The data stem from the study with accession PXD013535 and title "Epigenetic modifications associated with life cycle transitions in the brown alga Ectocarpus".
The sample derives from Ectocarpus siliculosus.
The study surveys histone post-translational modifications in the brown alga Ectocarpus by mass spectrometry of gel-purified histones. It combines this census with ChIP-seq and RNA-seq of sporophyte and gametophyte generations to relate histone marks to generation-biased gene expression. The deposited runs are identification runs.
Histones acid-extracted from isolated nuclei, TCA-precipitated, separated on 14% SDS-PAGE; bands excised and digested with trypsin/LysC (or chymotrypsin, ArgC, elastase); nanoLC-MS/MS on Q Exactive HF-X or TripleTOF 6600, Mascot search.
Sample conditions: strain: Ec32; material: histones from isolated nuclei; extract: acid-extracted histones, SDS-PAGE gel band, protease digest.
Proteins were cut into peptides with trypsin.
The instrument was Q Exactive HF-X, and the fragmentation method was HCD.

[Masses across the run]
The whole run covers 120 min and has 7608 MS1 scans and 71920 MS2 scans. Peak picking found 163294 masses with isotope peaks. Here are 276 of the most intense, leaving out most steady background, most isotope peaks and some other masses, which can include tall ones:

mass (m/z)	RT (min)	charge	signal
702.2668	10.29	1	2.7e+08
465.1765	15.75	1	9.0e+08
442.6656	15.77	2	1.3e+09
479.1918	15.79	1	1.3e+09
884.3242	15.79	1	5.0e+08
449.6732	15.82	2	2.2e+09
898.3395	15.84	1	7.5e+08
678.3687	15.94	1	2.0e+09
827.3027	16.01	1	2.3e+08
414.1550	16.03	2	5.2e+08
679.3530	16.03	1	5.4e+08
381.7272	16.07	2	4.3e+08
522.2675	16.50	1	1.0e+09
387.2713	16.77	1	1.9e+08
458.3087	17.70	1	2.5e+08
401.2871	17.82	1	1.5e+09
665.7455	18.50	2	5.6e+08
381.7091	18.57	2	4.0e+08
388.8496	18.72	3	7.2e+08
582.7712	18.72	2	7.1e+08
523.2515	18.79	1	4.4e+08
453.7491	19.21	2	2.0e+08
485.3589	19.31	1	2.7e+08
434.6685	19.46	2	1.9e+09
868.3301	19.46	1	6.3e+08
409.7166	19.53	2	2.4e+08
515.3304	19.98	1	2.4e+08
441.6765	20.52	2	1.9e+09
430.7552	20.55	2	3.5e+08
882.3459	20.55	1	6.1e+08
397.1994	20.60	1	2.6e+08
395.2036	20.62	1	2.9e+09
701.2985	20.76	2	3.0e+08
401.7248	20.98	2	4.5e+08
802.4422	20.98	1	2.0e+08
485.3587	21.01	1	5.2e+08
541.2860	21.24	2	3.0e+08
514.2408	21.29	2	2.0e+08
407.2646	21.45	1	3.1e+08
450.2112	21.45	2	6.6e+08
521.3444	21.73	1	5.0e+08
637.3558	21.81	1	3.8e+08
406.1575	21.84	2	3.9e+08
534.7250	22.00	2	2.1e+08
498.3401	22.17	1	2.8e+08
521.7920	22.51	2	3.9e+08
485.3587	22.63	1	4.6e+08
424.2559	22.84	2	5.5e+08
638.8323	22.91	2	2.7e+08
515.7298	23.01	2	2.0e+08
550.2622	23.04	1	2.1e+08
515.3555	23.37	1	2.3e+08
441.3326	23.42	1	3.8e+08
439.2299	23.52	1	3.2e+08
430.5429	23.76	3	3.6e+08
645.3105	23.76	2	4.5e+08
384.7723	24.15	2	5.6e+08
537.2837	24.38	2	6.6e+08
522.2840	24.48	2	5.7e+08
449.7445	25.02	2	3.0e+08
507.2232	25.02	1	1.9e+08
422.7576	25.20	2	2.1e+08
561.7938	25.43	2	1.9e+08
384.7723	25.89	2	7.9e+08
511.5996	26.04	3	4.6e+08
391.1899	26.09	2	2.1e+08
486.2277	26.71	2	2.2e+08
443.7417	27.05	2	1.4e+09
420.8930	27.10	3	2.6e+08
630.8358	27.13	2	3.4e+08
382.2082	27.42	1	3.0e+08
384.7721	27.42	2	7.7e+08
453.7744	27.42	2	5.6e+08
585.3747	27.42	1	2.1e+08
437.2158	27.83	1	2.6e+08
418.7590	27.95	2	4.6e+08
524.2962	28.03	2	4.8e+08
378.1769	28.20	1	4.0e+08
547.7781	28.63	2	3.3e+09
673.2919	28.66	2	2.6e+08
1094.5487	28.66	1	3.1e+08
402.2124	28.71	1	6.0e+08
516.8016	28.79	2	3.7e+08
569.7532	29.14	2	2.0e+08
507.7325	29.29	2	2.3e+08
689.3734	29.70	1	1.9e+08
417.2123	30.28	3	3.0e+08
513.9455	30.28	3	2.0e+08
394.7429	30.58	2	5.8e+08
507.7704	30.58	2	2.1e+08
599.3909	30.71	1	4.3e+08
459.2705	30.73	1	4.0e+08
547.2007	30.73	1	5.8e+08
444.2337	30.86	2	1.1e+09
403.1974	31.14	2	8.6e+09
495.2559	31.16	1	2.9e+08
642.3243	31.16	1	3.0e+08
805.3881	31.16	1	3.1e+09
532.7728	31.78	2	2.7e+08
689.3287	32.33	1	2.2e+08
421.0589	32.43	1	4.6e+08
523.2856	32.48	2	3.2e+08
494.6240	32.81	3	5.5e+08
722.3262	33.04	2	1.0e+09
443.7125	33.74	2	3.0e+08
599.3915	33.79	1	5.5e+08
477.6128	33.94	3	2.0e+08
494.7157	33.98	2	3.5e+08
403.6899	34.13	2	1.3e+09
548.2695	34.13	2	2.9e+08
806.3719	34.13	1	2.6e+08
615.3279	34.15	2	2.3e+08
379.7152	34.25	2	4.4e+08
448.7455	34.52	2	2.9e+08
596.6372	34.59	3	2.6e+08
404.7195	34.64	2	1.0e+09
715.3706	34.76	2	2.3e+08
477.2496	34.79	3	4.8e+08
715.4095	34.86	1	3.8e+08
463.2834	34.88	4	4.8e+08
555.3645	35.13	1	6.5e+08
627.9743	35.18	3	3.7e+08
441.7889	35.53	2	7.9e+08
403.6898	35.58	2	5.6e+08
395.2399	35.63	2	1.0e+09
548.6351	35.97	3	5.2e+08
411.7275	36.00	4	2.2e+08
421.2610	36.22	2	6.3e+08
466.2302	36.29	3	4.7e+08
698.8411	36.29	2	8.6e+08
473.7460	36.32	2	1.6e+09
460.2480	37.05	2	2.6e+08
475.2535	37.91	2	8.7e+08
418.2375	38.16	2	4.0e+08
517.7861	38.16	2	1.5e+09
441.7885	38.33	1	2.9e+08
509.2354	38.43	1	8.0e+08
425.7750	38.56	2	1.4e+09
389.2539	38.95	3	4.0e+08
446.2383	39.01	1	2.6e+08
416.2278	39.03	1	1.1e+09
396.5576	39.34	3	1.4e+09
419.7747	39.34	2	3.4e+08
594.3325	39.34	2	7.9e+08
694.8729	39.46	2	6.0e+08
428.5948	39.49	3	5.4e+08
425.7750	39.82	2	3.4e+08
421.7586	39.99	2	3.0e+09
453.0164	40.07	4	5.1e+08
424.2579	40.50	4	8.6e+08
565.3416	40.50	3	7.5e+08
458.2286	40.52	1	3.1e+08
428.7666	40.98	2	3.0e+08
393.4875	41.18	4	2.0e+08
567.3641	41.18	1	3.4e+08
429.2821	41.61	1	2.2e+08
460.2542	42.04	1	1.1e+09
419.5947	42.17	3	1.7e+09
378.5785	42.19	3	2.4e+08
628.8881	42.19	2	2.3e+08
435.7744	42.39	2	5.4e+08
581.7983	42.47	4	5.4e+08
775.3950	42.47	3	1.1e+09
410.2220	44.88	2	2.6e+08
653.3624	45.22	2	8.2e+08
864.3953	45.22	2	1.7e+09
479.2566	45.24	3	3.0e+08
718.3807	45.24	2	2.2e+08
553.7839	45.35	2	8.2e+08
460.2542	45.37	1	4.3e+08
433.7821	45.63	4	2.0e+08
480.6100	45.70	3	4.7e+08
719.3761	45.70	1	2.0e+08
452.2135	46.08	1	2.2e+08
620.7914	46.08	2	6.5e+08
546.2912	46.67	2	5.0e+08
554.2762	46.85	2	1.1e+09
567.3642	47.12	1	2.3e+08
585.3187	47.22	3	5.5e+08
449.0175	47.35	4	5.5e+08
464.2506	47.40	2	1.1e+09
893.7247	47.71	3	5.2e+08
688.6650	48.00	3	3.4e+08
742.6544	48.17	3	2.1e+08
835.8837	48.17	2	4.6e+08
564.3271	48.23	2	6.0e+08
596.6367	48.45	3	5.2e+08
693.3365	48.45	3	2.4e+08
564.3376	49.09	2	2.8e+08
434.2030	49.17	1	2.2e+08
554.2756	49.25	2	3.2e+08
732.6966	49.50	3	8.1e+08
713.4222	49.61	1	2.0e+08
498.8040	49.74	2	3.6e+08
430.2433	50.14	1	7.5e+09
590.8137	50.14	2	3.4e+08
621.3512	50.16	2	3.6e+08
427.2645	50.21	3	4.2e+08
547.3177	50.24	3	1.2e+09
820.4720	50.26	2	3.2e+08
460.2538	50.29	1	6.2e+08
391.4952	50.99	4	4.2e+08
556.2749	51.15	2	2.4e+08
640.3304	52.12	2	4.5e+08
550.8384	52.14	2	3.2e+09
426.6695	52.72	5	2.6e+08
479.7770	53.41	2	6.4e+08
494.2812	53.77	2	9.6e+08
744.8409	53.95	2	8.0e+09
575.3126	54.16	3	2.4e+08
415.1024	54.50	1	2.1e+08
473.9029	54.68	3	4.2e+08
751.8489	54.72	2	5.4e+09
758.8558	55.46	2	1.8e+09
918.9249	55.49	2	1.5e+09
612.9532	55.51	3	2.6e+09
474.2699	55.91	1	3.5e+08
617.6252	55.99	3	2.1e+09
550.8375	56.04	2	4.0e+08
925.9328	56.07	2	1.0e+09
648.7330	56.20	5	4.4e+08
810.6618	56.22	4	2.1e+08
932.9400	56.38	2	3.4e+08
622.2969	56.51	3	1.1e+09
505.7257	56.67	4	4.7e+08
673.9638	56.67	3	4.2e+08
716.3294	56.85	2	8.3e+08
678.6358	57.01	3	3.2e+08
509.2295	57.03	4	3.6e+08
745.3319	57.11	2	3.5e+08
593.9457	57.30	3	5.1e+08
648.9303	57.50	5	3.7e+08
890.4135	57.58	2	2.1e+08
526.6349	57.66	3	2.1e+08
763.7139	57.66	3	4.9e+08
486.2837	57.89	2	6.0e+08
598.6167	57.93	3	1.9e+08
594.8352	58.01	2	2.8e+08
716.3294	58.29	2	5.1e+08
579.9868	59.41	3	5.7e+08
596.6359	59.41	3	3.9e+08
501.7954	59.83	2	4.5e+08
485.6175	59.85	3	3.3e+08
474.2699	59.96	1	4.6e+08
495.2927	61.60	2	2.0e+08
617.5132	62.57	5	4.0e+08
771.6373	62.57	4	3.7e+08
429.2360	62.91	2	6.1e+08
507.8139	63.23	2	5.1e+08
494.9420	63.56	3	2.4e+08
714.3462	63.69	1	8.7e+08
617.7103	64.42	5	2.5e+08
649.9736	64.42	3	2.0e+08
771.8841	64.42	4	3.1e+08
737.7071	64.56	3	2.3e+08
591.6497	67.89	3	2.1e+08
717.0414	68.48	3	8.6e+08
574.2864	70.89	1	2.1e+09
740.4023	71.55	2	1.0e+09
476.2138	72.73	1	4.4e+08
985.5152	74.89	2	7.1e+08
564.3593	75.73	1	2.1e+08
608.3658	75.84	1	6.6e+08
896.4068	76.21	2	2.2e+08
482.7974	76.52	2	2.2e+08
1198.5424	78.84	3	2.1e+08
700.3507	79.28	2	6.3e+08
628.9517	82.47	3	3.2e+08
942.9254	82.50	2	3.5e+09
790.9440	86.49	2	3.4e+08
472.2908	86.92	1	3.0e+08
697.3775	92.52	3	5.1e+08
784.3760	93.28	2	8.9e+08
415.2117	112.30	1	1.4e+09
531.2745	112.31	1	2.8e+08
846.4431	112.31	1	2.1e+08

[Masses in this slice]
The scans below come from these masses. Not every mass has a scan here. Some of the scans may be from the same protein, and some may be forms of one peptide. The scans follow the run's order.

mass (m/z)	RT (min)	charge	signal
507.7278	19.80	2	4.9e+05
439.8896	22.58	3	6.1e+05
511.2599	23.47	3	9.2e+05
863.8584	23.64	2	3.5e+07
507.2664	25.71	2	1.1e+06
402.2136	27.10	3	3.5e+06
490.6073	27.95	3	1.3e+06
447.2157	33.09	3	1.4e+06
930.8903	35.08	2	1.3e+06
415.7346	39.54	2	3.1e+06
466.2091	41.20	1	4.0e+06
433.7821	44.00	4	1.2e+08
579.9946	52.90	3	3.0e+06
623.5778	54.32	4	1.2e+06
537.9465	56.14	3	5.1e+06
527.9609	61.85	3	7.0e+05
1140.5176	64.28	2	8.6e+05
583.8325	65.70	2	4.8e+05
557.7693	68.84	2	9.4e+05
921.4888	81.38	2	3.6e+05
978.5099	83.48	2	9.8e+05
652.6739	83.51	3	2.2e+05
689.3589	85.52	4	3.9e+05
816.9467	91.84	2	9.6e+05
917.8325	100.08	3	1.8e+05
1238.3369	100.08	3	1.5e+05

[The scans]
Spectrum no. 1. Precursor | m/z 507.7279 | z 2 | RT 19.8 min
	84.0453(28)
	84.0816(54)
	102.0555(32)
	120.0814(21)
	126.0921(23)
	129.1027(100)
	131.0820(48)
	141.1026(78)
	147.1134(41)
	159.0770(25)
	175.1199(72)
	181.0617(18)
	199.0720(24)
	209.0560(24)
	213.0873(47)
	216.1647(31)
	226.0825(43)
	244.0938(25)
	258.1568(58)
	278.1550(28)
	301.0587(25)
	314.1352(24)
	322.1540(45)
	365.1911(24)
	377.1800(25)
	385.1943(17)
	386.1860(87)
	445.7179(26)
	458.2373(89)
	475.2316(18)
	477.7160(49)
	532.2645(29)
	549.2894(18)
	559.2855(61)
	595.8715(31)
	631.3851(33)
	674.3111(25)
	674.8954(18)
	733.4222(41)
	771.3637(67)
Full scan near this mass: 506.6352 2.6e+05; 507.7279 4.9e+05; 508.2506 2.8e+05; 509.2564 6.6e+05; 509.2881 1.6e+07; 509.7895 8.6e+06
Peptide: ENPDTPADR [99%]
Fragment ions: imm(E-H2O) = 84.05; a1 = 102.06; y1 = 175.12; b2-H2O = 226.08; b2 = 244.09; internal-PDT = 314.14; y7-H2O++ = 377.18; y7++ = 386.19; y4 = 458.24; y5 = 559.29; y6 = 674.31; y7 = 771.36

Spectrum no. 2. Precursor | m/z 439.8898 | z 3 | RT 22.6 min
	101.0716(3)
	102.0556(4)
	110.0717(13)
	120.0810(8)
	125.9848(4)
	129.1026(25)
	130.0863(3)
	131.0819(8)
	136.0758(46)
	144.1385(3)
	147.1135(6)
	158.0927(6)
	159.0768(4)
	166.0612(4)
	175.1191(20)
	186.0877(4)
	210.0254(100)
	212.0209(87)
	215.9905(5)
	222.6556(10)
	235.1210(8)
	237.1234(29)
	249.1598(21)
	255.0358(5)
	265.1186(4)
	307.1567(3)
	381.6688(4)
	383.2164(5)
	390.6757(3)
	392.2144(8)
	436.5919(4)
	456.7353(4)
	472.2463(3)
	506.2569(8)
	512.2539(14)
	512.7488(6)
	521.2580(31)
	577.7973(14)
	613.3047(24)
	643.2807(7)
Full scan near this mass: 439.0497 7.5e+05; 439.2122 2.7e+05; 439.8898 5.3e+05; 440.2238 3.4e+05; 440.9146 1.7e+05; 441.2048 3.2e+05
Peptide: YIEEHSDLRR [99%]
Fragment ions: imm(E) = 102.06; imm(H) = 110.07; imm(Y) = 136.08; y1-NH3 = 158.09; y1 = 175.12; y3++ = 222.66; a2 = 249.16; y6++ = 392.21; y7++ = 456.74; y8-H2O++ = 512.25; y8-NH3++ = 512.75; y8++ = 521.26; y9++ = 577.80

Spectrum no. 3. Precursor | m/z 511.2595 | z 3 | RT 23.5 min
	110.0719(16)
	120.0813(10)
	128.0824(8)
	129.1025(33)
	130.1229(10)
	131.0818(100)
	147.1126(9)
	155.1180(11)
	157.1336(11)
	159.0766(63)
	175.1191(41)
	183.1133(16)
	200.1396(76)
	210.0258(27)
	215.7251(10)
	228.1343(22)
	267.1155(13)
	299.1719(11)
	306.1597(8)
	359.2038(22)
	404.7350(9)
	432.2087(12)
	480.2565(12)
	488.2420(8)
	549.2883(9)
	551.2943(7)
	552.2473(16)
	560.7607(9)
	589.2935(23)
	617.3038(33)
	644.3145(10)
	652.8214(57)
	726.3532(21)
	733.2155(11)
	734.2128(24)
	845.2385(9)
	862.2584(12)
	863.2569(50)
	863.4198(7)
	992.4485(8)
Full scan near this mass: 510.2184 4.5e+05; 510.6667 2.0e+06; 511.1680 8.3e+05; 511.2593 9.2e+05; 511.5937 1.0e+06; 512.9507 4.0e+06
Peptide: NLALQEHHTEPSR [99%]
Fragment ions: imm(H) = 110.07; y1 = 175.12; a2 = 200.14; b2 = 228.13; b3 = 299.17; y3 = 359.20; y7++ = 432.21; y4 = 488.24; y9-NH3++ = 552.25; y9++ = 560.76; y5 = 589.29; y10++ = 617.30; y11++ = 652.82; y6 = 726.35; y7 = 863.42; y8 = 992.45

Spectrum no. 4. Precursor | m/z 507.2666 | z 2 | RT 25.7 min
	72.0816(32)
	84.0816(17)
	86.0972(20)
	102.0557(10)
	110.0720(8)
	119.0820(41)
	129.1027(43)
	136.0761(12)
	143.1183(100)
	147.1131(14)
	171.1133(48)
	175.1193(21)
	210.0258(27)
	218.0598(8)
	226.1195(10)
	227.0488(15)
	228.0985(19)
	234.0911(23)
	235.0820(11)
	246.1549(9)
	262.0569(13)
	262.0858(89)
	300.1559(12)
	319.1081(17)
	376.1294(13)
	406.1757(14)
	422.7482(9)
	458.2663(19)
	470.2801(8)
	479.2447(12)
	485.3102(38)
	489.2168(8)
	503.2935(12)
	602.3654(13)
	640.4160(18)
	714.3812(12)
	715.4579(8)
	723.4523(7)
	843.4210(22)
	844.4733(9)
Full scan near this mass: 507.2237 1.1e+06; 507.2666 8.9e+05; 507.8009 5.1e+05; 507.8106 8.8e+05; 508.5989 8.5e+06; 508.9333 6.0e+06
Peptide: AVENDPQLK [99%]
Fragment ions: imm(V) = 72.08; imm(K-NH3) = 84.08; imm(L/I) = 86.10; imm(E) = 102.06; y1-H2O = 129.10; a2 = 143.12; y1 = 147.11; b2 = 171.11; b3 = 300.16; y4 = 485.31; y6 = 714.38; y7 = 843.42

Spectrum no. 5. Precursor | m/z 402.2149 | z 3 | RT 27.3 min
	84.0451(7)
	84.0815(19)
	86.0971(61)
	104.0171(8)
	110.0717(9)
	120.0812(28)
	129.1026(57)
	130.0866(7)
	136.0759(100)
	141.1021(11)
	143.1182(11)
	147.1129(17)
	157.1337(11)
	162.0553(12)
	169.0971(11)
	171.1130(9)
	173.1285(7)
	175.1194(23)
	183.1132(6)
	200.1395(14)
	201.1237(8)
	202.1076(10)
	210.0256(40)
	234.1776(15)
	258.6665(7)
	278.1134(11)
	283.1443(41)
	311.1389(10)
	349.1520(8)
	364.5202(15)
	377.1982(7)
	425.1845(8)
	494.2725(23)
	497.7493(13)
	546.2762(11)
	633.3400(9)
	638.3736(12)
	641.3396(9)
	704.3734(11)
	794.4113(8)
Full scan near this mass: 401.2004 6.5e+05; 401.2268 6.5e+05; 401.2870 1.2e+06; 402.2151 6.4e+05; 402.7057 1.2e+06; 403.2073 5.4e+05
Peptide: LPAEYDNRVK [99%]
Fragment ions: imm(E-H2O) = 84.05; imm(K-NH3) = 84.08; imm(L/I) = 86.10; y1-H2O = 129.10; y1-NH3 = 130.09; imm(Y) = 136.08; y1 = 147.11; y4++ = 258.67; y9+++ = 364.52; y8++ = 497.75; y9++ = 546.28; y6 = 794.41

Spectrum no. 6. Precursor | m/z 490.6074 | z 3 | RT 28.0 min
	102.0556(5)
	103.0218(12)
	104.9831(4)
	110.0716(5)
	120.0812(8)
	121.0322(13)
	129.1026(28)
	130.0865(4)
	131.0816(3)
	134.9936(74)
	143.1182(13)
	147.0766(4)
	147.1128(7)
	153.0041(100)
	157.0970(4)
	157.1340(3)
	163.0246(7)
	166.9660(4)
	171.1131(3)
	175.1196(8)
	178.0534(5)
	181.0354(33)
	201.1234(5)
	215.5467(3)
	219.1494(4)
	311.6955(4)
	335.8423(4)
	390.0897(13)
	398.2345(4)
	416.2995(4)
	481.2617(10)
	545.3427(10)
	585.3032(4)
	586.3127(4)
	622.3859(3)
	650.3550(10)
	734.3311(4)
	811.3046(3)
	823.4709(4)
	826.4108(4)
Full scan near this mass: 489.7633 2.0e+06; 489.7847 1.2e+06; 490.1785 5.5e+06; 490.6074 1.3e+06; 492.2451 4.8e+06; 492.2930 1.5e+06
Peptide: GLEREPGSVELRK [90%]
Fragment ions: imm(E) = 102.06; y1-H2O = 129.10; y1-NH3 = 130.09; a2 = 143.12; y1 = 147.11; b2 = 171.11; y3 = 416.30; y4 = 545.34; b5 = 585.30; y11++ = 650.36; b8 = 826.41

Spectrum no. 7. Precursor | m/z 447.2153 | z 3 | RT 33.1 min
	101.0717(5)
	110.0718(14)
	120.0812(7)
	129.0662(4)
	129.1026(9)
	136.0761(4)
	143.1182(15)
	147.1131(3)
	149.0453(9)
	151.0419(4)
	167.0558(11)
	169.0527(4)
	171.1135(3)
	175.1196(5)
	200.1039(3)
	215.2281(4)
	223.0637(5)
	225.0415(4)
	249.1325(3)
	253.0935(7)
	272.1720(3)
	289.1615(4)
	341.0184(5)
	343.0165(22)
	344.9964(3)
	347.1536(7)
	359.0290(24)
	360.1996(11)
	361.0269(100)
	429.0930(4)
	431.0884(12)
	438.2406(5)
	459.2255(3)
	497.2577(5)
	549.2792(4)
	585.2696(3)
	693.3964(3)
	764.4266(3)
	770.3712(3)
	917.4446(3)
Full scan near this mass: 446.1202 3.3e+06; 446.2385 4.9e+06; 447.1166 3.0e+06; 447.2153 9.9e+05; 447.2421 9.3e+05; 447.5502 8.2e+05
Peptide: GIDHFC(+57.02)IHAGGR [99%]
Fragment ions: imm(H) = 110.07; imm(F) = 120.08; a2 = 143.12; b2 = 171.11; y1 = 175.12; y5++ = 249.13; y3 = 289.16; y4 = 360.20; y8++ = 459.23; y5 = 497.26; y10++ = 585.27; y7 = 770.37; y8 = 917.44

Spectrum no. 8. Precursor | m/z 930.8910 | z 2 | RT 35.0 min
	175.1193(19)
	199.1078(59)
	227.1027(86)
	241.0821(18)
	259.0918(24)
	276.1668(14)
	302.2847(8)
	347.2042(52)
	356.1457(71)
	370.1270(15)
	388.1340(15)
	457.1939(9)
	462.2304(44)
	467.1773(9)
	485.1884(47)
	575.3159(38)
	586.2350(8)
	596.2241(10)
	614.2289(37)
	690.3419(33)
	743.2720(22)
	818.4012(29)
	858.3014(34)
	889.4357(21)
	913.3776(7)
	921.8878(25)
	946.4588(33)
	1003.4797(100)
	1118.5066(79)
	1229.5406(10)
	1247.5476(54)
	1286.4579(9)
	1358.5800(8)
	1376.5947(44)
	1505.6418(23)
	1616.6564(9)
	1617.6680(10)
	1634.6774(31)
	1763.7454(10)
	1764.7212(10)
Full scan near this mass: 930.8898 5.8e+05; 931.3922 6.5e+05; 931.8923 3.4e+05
Peptide: PEEEEEDGGAQDIDATR [99%]
Fragment ions: y1 = 175.12; a2 = 199.11; b2 = 227.10; internal-EE-H2O = 241.08; internal-EE = 259.09; y2 = 276.17; y3 = 347.20; b3 = 356.15; internal-EEE-H2O = 370.13; internal-EEE = 388.13; a4 = 457.19; y4 = 462.23; b4-H2O = 467.18; b4 = 485.19; y5 = 575.32; a5 = 586.24; b5-H2O = 596.22; b5 = 614.23; y6 = 690.34; b6 = 743.27; y7 = 818.40; b7 = 858.30; y8 = 889.44; p-H2O++ = 921.89; y9 = 946.46; y10 = 1003.48; y11 = 1118.51; y12-H2O = 1229.54; y12 = 1247.55; b12 = 1286.46; y13-H2O = 1358.58; y13 = 1376.59; y14 = 1505.64; y15-H2O = 1616.66; y15-H2O 13C = 1617.67; y15 = 1634.68

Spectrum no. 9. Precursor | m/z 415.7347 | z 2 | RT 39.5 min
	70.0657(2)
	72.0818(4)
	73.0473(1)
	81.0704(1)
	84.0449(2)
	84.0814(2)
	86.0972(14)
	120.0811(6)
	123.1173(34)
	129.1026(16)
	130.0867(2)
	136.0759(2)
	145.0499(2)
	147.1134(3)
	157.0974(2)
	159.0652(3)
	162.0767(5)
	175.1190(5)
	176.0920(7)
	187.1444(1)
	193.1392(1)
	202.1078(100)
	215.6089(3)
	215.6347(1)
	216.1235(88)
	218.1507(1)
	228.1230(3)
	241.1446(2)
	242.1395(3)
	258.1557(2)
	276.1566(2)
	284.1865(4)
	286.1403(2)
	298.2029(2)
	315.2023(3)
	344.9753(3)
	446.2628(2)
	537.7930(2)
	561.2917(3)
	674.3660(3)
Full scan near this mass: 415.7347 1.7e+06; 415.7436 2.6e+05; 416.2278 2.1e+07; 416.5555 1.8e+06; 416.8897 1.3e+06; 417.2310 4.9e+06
Peptide: GVIDGIEK [75%]
Fragment ions: imm(V) = 72.08; imm(E-H2O) = 84.04; imm(K-NH3) = 84.08; imm(L/I) = 86.10; a2 = 129.10; y1-NH3 = 130.09; y1 = 147.11; b2 = 157.10; y2 = 276.16; y4 = 446.26; y5 = 561.29

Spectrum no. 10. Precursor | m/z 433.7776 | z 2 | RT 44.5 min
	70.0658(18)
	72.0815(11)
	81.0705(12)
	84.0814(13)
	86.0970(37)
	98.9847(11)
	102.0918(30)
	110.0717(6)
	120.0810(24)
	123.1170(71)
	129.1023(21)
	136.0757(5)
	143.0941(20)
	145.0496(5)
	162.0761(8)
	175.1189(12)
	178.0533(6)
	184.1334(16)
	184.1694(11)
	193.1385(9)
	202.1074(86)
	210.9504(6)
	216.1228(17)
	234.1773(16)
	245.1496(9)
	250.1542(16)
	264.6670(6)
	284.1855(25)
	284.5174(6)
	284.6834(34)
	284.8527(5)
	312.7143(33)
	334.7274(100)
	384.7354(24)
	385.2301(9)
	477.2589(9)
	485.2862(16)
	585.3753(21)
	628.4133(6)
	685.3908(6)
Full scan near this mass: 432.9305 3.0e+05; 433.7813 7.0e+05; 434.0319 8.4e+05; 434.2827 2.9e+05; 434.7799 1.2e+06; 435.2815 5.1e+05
Peptide: no reliable match

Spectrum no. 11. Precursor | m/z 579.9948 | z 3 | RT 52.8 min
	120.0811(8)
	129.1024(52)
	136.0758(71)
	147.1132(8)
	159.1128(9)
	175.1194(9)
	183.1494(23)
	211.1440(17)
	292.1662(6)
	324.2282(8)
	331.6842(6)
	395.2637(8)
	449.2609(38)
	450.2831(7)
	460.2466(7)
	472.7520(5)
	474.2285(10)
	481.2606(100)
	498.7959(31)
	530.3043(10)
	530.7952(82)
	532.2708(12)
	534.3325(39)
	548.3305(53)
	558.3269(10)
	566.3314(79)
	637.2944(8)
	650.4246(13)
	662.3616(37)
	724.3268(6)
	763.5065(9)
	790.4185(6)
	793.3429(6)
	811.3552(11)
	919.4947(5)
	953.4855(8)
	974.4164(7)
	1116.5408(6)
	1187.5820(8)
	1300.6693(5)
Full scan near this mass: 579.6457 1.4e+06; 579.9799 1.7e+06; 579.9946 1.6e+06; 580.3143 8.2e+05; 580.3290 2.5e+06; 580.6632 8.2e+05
Peptide: KVPIIAYYQPDFKR [99%]
Fragment ions: imm(F) = 120.08; imm(Y) = 136.08; y1 = 175.12; b2-NH3 = 211.14; internal-PII = 324.23; y5++ = 331.68; internal-PIIA = 395.26; y3 = 450.28; b9-NH3++ = 530.30; internal-PIIAY = 558.33; y5 = 662.36; y6 = 790.42; y7 = 953.49; y8 = 1116.54; y9 = 1187.58; y10 = 1300.67
Looks chimeric with: RTESYSSYIYKVLK, charge 3, m/z 579.65; its peaks: y1 = 147.11; b4 = 474.23; b5 = 637.29; y5 = 650.42; b6 = 724.33; y6 = 763.51; b7 = 811.36; b8 = 974.42

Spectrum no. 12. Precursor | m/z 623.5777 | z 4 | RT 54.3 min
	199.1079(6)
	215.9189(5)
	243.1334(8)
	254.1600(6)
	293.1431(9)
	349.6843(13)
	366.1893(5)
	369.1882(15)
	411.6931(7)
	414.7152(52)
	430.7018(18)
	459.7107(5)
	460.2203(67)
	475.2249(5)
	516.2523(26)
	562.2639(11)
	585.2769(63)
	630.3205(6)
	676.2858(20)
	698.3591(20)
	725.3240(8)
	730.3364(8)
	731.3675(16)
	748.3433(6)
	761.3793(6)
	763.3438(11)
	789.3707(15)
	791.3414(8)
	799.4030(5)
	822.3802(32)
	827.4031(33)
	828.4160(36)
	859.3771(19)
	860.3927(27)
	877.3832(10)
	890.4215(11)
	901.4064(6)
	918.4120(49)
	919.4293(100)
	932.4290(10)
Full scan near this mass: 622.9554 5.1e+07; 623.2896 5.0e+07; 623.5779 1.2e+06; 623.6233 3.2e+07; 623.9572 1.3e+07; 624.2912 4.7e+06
Peptide: unassigned

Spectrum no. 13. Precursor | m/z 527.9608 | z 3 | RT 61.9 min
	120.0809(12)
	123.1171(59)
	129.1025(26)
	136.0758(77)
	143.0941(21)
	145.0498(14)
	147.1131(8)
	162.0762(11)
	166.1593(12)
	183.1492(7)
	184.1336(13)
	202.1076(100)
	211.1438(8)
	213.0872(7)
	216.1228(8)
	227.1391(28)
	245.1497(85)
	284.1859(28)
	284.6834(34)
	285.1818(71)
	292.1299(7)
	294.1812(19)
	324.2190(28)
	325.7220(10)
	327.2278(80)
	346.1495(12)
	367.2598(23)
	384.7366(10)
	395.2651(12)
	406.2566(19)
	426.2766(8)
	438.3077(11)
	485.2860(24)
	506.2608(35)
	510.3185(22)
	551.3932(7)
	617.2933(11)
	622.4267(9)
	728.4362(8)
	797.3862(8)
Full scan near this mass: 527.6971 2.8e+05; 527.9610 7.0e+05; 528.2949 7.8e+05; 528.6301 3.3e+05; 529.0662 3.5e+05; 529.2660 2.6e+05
Against scan 11, this peptide measures about 156.10 Da lighter. Moved by the same mass: scan 11's y3 to 294.18 (y2 here), y5 to 506.26 (y4 here), y7 to 797.39 (y6 here).
Peptide: KVPIIAYYQPDFK [99%]
Fragment ions: imm(F) = 120.08; y1-H2O = 129.10; imm(Y) = 136.08; y1 = 147.11; b2-NH3 = 211.14; y2 = 294.18; b7-NH3++ = 384.74; internal-PIIA = 395.27; b4 = 438.31; y4 = 506.26; b5 = 551.39; y5-NH3 = 617.29; b6 = 622.43; y6 = 797.39

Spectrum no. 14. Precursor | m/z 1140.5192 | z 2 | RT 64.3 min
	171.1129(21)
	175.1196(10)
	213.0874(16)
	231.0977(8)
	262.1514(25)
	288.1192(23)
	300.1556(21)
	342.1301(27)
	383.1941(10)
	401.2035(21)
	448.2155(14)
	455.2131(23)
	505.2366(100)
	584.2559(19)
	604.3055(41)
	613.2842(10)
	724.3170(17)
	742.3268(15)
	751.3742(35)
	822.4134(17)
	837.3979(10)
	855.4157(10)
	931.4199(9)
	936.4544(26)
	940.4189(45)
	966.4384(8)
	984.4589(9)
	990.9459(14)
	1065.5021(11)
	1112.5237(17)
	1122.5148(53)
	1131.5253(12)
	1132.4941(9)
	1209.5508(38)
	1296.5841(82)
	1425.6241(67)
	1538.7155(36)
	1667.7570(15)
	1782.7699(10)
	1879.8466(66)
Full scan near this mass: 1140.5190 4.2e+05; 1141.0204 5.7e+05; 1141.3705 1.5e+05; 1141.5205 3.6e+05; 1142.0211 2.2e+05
Peptide: IGETPDELESSGENAFVGGESR [99%]
Fragment ions: b2 = 171.11; y1 = 175.12; internal-PD = 213.09; internal-ET = 231.10; y2 = 262.15; internal-GET = 288.12; b3 = 300.16; internal-PDE = 342.13; b4-H2O = 383.19; b4 = 401.20; y4 = 448.22; internal-PDEL = 455.21; y5 = 505.24; internal-PDELE = 584.26; y6 = 604.31; b6 = 613.28; b7-H2O = 724.32; b7 = 742.33; y7 = 751.37; y8 = 822.41; b8-H2O = 837.40; b8 = 855.42; y18-H2O++ = 931.42; y9 = 936.45; y18++ = 940.42; b9-H2O = 966.44; b9 = 984.46; y19++ = 990.95; y10 = 1065.50; y11 = 1122.51; y12 = 1209.55; y13 = 1296.58; y14 = 1425.62; y15 = 1538.72; y16 = 1667.76; y17 = 1782.77; y18 = 1879.85

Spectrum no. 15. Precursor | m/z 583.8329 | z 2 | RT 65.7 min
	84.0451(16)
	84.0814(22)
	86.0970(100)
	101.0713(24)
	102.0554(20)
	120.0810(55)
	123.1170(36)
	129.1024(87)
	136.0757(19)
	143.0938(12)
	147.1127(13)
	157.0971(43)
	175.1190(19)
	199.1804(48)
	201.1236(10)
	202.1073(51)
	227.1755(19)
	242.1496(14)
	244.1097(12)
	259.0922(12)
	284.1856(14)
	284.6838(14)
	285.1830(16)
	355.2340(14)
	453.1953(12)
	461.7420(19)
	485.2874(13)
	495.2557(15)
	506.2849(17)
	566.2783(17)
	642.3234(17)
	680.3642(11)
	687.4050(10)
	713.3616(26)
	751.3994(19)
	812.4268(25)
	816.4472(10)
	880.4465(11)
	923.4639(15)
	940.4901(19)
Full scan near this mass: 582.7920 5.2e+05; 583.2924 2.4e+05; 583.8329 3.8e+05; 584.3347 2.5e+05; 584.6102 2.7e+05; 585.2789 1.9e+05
Peptide: ILQVAFGSGFK [99%]
Fragment ions: imm(Q-NH3) = 84.05; imm(K-NH3) = 84.08; imm(L/I) = 86.10; imm(Q) = 101.07; imm(F) = 120.08; y1-H2O = 129.10; y1 = 147.11; a2 = 199.18; b2 = 227.18; internal-LQ = 242.15; b3 = 355.23; y9-H2O++ = 461.74; y5 = 495.26; y6 = 642.32; y7 = 713.36; y8 = 812.43; y9-NH3 = 923.46; y9 = 940.49

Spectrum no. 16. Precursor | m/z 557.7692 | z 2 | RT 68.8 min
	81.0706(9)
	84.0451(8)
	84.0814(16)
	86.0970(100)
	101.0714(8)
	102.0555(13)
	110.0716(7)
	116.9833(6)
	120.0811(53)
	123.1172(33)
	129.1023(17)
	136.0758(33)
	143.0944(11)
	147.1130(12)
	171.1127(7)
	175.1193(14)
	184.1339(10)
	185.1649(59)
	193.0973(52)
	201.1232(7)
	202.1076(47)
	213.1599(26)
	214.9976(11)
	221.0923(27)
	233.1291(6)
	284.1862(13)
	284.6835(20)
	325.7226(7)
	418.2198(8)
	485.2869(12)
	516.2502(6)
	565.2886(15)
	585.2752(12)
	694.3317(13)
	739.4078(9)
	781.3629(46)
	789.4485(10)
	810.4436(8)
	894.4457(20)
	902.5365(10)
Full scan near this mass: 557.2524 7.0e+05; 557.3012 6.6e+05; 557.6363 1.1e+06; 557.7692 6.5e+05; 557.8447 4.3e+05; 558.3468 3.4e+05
Peptide: GYLSEFGWR [99%]
Fragment ions: imm(E-H2O) = 84.05; imm(L/I) = 86.10; imm(E) = 102.06; imm(F) = 120.08; imm(Y) = 136.08; y1 = 175.12; a2 = 193.10; internal-LS = 201.12; b2 = 221.09; y3 = 418.22; y4 = 565.29; y5 = 694.33; y6 = 781.36; y7 = 894.45

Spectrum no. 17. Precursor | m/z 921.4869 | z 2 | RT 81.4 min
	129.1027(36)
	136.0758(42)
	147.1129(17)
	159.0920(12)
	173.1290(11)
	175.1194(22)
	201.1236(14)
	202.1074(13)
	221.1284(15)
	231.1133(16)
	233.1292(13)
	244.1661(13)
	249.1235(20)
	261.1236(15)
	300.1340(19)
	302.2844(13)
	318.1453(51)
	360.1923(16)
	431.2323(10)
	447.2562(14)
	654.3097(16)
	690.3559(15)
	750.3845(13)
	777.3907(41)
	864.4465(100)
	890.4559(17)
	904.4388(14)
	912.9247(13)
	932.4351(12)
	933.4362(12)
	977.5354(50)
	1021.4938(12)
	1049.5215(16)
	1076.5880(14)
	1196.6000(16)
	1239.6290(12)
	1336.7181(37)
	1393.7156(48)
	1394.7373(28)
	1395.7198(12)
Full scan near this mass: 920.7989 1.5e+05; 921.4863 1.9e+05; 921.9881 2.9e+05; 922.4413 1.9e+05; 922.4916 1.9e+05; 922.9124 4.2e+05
Peptide: FTSLGPYVLPISEQYK [99%]
Fragment ions: y1-H2O = 129.10; imm(Y) = 136.08; y1 = 147.11; internal-SL-CO = 173.13; internal-SL = 201.12; a2 = 221.13; b2-H2O = 231.11; internal-PY-CO = 233.13; b2 = 249.12; internal-PY = 261.12; b3-H2O = 318.15; internal-PYV = 360.19; b4-H2O = 431.23; y5 = 654.31; y7 = 864.45; y8 = 977.54; y11 = 1336.72

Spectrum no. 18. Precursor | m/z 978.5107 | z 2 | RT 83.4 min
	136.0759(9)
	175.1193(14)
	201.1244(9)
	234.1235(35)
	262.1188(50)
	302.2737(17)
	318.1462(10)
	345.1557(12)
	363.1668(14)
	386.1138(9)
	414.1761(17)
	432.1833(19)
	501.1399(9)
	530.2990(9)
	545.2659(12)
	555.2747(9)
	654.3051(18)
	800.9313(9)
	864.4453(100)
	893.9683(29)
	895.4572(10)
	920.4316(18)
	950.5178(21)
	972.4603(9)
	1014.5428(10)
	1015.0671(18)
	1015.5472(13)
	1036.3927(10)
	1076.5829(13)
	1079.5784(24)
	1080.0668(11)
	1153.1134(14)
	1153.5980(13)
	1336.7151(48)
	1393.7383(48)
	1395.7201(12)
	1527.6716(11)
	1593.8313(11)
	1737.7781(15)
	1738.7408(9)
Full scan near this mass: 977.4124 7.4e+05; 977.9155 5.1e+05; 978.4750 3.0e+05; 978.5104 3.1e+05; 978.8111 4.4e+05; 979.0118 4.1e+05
Relative to scan 17, the neutral mass is about 114.05 Da heavier. Recurring here: scan 17's y5, y7 and y11. Shifted by that mass: scan 17's b2 to 363.17 (b3 here).
Peptide: NFTSLGPYVLPISEQYK [90%]
Fragment ions: imm(Y) = 136.08; internal-SL = 201.12; a2 = 234.12; b2 = 262.12; internal-GPY = 318.15; b3-H2O = 345.16; b3 = 363.17; b4-H2O = 432.18; b5-H2O = 545.27; internal-PISEQ = 555.27; y5 = 654.31; y7 = 864.45; y11 = 1336.72; y12 = 1393.74

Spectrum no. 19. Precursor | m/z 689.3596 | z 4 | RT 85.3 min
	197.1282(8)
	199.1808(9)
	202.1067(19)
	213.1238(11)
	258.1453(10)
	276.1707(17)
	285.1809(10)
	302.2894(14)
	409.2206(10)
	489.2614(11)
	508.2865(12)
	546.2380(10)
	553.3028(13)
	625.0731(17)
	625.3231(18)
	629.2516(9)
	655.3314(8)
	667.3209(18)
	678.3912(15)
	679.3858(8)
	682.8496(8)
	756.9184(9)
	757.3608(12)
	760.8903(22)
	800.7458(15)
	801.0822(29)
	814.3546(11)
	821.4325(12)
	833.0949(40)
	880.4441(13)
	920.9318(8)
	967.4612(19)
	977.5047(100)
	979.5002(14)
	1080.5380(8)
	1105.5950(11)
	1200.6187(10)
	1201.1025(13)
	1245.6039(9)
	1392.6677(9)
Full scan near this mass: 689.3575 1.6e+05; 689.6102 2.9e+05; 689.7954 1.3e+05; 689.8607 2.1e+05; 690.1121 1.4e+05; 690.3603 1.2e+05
Peptide: SAVPPDGFDKVEFLFKPSDGLVSFR [90%]
Fragment ions: internal-VP = 197.13; b3 = 258.15; internal-FK = 276.17; y3 = 409.22; y9++ = 489.26; y4 = 508.29; y10++ = 553.30; y22++++ = 625.07; y22++++ 13C = 625.32; internal-PPDGFD = 629.25; y6 = 678.39; y13++ = 756.92; y21+++ = 800.75; y21+++ 13C = 801.08; y14++ = 821.43; y22+++ = 833.09; y8 = 880.44; y9 = 977.50; y10 = 1105.60; y21++ = 1200.62

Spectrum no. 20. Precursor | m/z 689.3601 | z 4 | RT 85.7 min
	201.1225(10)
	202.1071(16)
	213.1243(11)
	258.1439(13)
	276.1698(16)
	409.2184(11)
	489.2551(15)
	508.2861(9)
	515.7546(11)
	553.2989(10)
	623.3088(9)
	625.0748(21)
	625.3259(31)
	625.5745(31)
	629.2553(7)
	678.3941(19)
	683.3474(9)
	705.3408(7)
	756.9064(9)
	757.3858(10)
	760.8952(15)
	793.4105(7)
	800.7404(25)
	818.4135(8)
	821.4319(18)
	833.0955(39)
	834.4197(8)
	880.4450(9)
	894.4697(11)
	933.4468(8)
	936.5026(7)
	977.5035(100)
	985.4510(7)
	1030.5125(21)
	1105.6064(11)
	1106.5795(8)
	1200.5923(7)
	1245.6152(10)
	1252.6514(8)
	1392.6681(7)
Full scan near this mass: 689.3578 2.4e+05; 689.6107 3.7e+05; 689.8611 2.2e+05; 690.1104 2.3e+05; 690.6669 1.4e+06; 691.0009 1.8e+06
Same precursor as scan 19 and at about the same time. The peaks in common include that scan's y10, y10++, y13++, y14++, y21++, y21+++, y22+++ and y22++++.
Peptide: SAVPPDGFDKVEFLFKPSDGLVSFR [99%]
Fragment ions: b3 = 258.14; internal-FK = 276.17; y3 = 409.22; y9++ = 489.26; y4 = 508.29; y10++ = 553.30; y22++++ = 625.07; y22++++ 13C = 625.33; y22++++ 13C2 = 625.57; internal-PPDGFD = 629.26; y6 = 678.39; y13++ = 756.91; y7 = 793.41; y21+++ = 800.74; y14++ = 821.43; y22+++ = 833.10; y8 = 880.45; y9 = 977.50; b19-NH3++ = 1030.51; y10 = 1105.61; y21++ = 1200.59; y11 = 1252.65

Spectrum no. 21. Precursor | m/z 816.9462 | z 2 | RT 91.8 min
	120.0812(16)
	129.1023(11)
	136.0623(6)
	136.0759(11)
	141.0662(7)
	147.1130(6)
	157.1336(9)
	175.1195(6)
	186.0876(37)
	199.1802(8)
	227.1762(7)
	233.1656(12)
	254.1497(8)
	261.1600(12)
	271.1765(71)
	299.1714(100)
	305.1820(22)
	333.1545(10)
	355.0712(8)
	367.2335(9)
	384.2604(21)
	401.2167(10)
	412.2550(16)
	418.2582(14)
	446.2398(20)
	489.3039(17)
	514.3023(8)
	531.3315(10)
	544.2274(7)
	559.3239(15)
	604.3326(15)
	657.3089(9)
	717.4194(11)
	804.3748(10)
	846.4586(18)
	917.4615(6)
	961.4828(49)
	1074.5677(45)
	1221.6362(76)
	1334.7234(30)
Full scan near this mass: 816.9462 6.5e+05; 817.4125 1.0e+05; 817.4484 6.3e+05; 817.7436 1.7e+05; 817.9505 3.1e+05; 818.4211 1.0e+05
Peptide: GGAIIFIDELDAIGTK [99%]
Fragment ions: imm(F) = 120.08; y1-H2O = 129.10; y1 = 147.11; b3 = 186.09; internal-II-CO = 199.18; internal-II = 227.18; internal-IF-CO = 233.17; internal-IF = 261.16; a4 = 271.18; b4 = 299.17; y3 = 305.18; a5 = 384.26; b5 = 412.26; y5 = 489.30; a6 = 531.33; b6 = 559.32; y6 = 604.33; y7 = 717.42; y8 = 846.46; y9 = 961.48; y10 = 1074.57; y11 = 1221.64; y12 = 1334.72

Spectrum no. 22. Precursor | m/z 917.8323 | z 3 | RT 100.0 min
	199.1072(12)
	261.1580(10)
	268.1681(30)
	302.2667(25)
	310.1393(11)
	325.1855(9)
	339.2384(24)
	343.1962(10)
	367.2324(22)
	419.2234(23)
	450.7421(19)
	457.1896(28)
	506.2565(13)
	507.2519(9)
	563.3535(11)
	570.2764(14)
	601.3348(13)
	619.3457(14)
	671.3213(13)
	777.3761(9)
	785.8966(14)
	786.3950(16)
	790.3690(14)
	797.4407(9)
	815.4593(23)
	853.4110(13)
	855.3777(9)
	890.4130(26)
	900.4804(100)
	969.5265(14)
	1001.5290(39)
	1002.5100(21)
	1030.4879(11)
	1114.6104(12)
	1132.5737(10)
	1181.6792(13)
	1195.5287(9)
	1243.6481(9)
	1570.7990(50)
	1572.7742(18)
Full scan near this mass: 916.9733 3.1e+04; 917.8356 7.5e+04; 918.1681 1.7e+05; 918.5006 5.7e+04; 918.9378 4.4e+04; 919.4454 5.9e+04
Peptide: QTIYLPVPGLVPTEELTPGDLVGTNK [90%]
Fragment ions: internal-PT = 199.11; y2 = 261.16; b3-H2O = 325.19; b3 = 343.20; internal-VPGL = 367.23; y4 = 419.22; y9++ = 450.74; internal-PTEE = 457.19; b4 = 506.26; internal-PVPGLV = 563.35; internal-PTEEL = 570.28; b5-H2O = 601.33; b5 = 619.35; internal-PTEELT = 671.32; y15-NH3++ = 777.38; y15++ = 785.90; y8-NH3 = 786.40; b7-H2O = 797.44; b7 = 815.46; y9 = 900.48; b9 = 969.53; y10 = 1001.53; y11 = 1114.61; b11 = 1181.68; y12 = 1243.65; y15 = 1570.80

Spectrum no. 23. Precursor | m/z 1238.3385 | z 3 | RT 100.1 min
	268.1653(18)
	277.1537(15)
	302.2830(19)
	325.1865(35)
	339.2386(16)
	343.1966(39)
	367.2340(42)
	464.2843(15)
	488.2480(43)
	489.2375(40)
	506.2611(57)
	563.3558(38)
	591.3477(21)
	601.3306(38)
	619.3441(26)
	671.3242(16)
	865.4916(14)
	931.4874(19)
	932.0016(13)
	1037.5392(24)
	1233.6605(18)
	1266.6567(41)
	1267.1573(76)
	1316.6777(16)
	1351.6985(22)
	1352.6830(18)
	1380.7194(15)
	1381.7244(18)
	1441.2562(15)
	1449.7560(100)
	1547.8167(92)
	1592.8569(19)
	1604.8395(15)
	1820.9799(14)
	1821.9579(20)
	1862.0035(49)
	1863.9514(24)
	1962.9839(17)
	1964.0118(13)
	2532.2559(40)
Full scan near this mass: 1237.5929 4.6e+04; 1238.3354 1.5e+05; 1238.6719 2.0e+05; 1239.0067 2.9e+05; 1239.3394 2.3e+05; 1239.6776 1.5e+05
Relative to scan 22, the neutral mass is about 961.52 Da heavier. The peaks in common include scan 22's b3, b4 and b5. Shifted by that mass, divided by the ion's charge: scan 22's y4 to 1380.72 (y12 here), y9 to 1862.00 (y17 here), y9++ to 931.49 (y17++ here), y15++ to 1266.66 (y23++ here).
Peptide: QTIYLPVPGLVPTEELTPGDLVGTNKDSYLILEK [60%]
Fragment ions: internal-PGL = 268.17; internal-IY = 277.15; b3-H2O = 325.19; b3 = 343.20; internal-VPGL = 367.23; internal-PVPGL = 464.28; b4-H2O = 488.25; b4-NH3 = 489.24; b4 = 506.26; internal-PVPGLV = 563.36; a5 = 591.35; b5-H2O = 601.33; b5 = 619.34; internal-PTEELT = 671.32; y7 = 865.49; y17++ = 931.49; y23++ = 1266.66; y23++ 13C = 1267.16; y12 = 1380.72; y12 13C = 1381.72; y27-NH3++ = 1441.26; y27++ = 1449.76; y29++ = 1547.82; y14 = 1592.86; y17 = 1862.00; y23 = 2532.26

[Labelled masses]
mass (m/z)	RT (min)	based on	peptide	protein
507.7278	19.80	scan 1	ENPDTPADR	FAE
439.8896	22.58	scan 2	YIEEHSDLRR	FAE
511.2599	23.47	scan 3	NLALQEHHTEPSR	FAE
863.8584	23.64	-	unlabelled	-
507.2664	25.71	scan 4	AVENDPQLK	Uncharacterized protein (D7G6Q8)
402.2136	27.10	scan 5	LPAEYDNRVK	AAA+ ATPase domain-containing protein (D7G4Q9)
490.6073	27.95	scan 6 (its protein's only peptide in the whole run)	GLEREPGSVELRK	Uncharacterized protein (D8LS26) (rests on one peptide)
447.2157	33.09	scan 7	GIDHFC(+57.02)IHAGGR	FAE
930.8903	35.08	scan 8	PEEEEEDGGAQDIDATR	AAA+ ATPase domain-containing protein (D7G4Q9)
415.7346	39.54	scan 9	GVIDGIEK (uncertain)	FAE, if the peptide is right
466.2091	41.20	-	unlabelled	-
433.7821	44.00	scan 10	unlabelled	-
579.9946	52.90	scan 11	KVPIIAYYQPDFKR	FAE
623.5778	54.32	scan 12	unlabelled	-
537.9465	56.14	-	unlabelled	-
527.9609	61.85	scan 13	KVPIIAYYQPDFK	FAE
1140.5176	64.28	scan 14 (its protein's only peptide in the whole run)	IGETPDELESSGENAFVGGESR	Uncharacterized protein (D7FVF4) (rests on one peptide)
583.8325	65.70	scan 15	ILQVAFGSGFK	FAE
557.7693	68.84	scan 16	GYLSEFGWR	Uncharacterized protein (D7G6Q8)
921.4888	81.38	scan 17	FTSLGPYVLPISEQYK	FAE
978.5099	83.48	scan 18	NFTSLGPYVLPISEQYK	FAE
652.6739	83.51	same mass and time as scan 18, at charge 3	NFTSLGPYVLPISEQYK	FAE
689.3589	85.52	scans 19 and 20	SAVPPDGFDKVEFLFKPSDGLVSFR	Uncharacterized protein (D7G6Q8)
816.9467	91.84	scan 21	GGAIIFIDELDAIGTK	AAA+ ATPase domain-containing protein (D7G4Q9)
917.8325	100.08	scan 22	QTIYLPVPGLVPTEELTPGDLVGTNK	AAA+ ATPase domain-containing protein (D7G4Q9)
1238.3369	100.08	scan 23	QTIYLPVPGLVPTEELTPGDLVGTNKDSYLILEK (uncertain)	AAA+ ATPase domain-containing protein (D7G4Q9), if the peptide is right

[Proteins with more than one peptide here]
- Scans 1, 2, 3, 7, 11, 13, 15, 17 and 18: 9 peptides of 3-ketoacyl-CoA synthase (FAE, D8LTR7). These scans cover residues 196-204, 359-375, 403-428, 437-449, 469-478 and 482-492 of its 510 residues. Scan 9 may belong here too.
- Scans 4, 16, 19 and 20: 3 peptides of Uncharacterized protein (Esi_0079_0022, D7G6Q8). These scans cover residues 129-137, 154-178 and 234-242 of its 255 residues.
- Scans 5, 8, 21 and 22: 4 peptides of AAA+ ATPase domain-containing protein (Esi_0058_0015, D7G4Q9). These scans cover residues 108-124, 137-162, 171-180 and 292-307 of its 453 residues. Scan 23 may belong here too.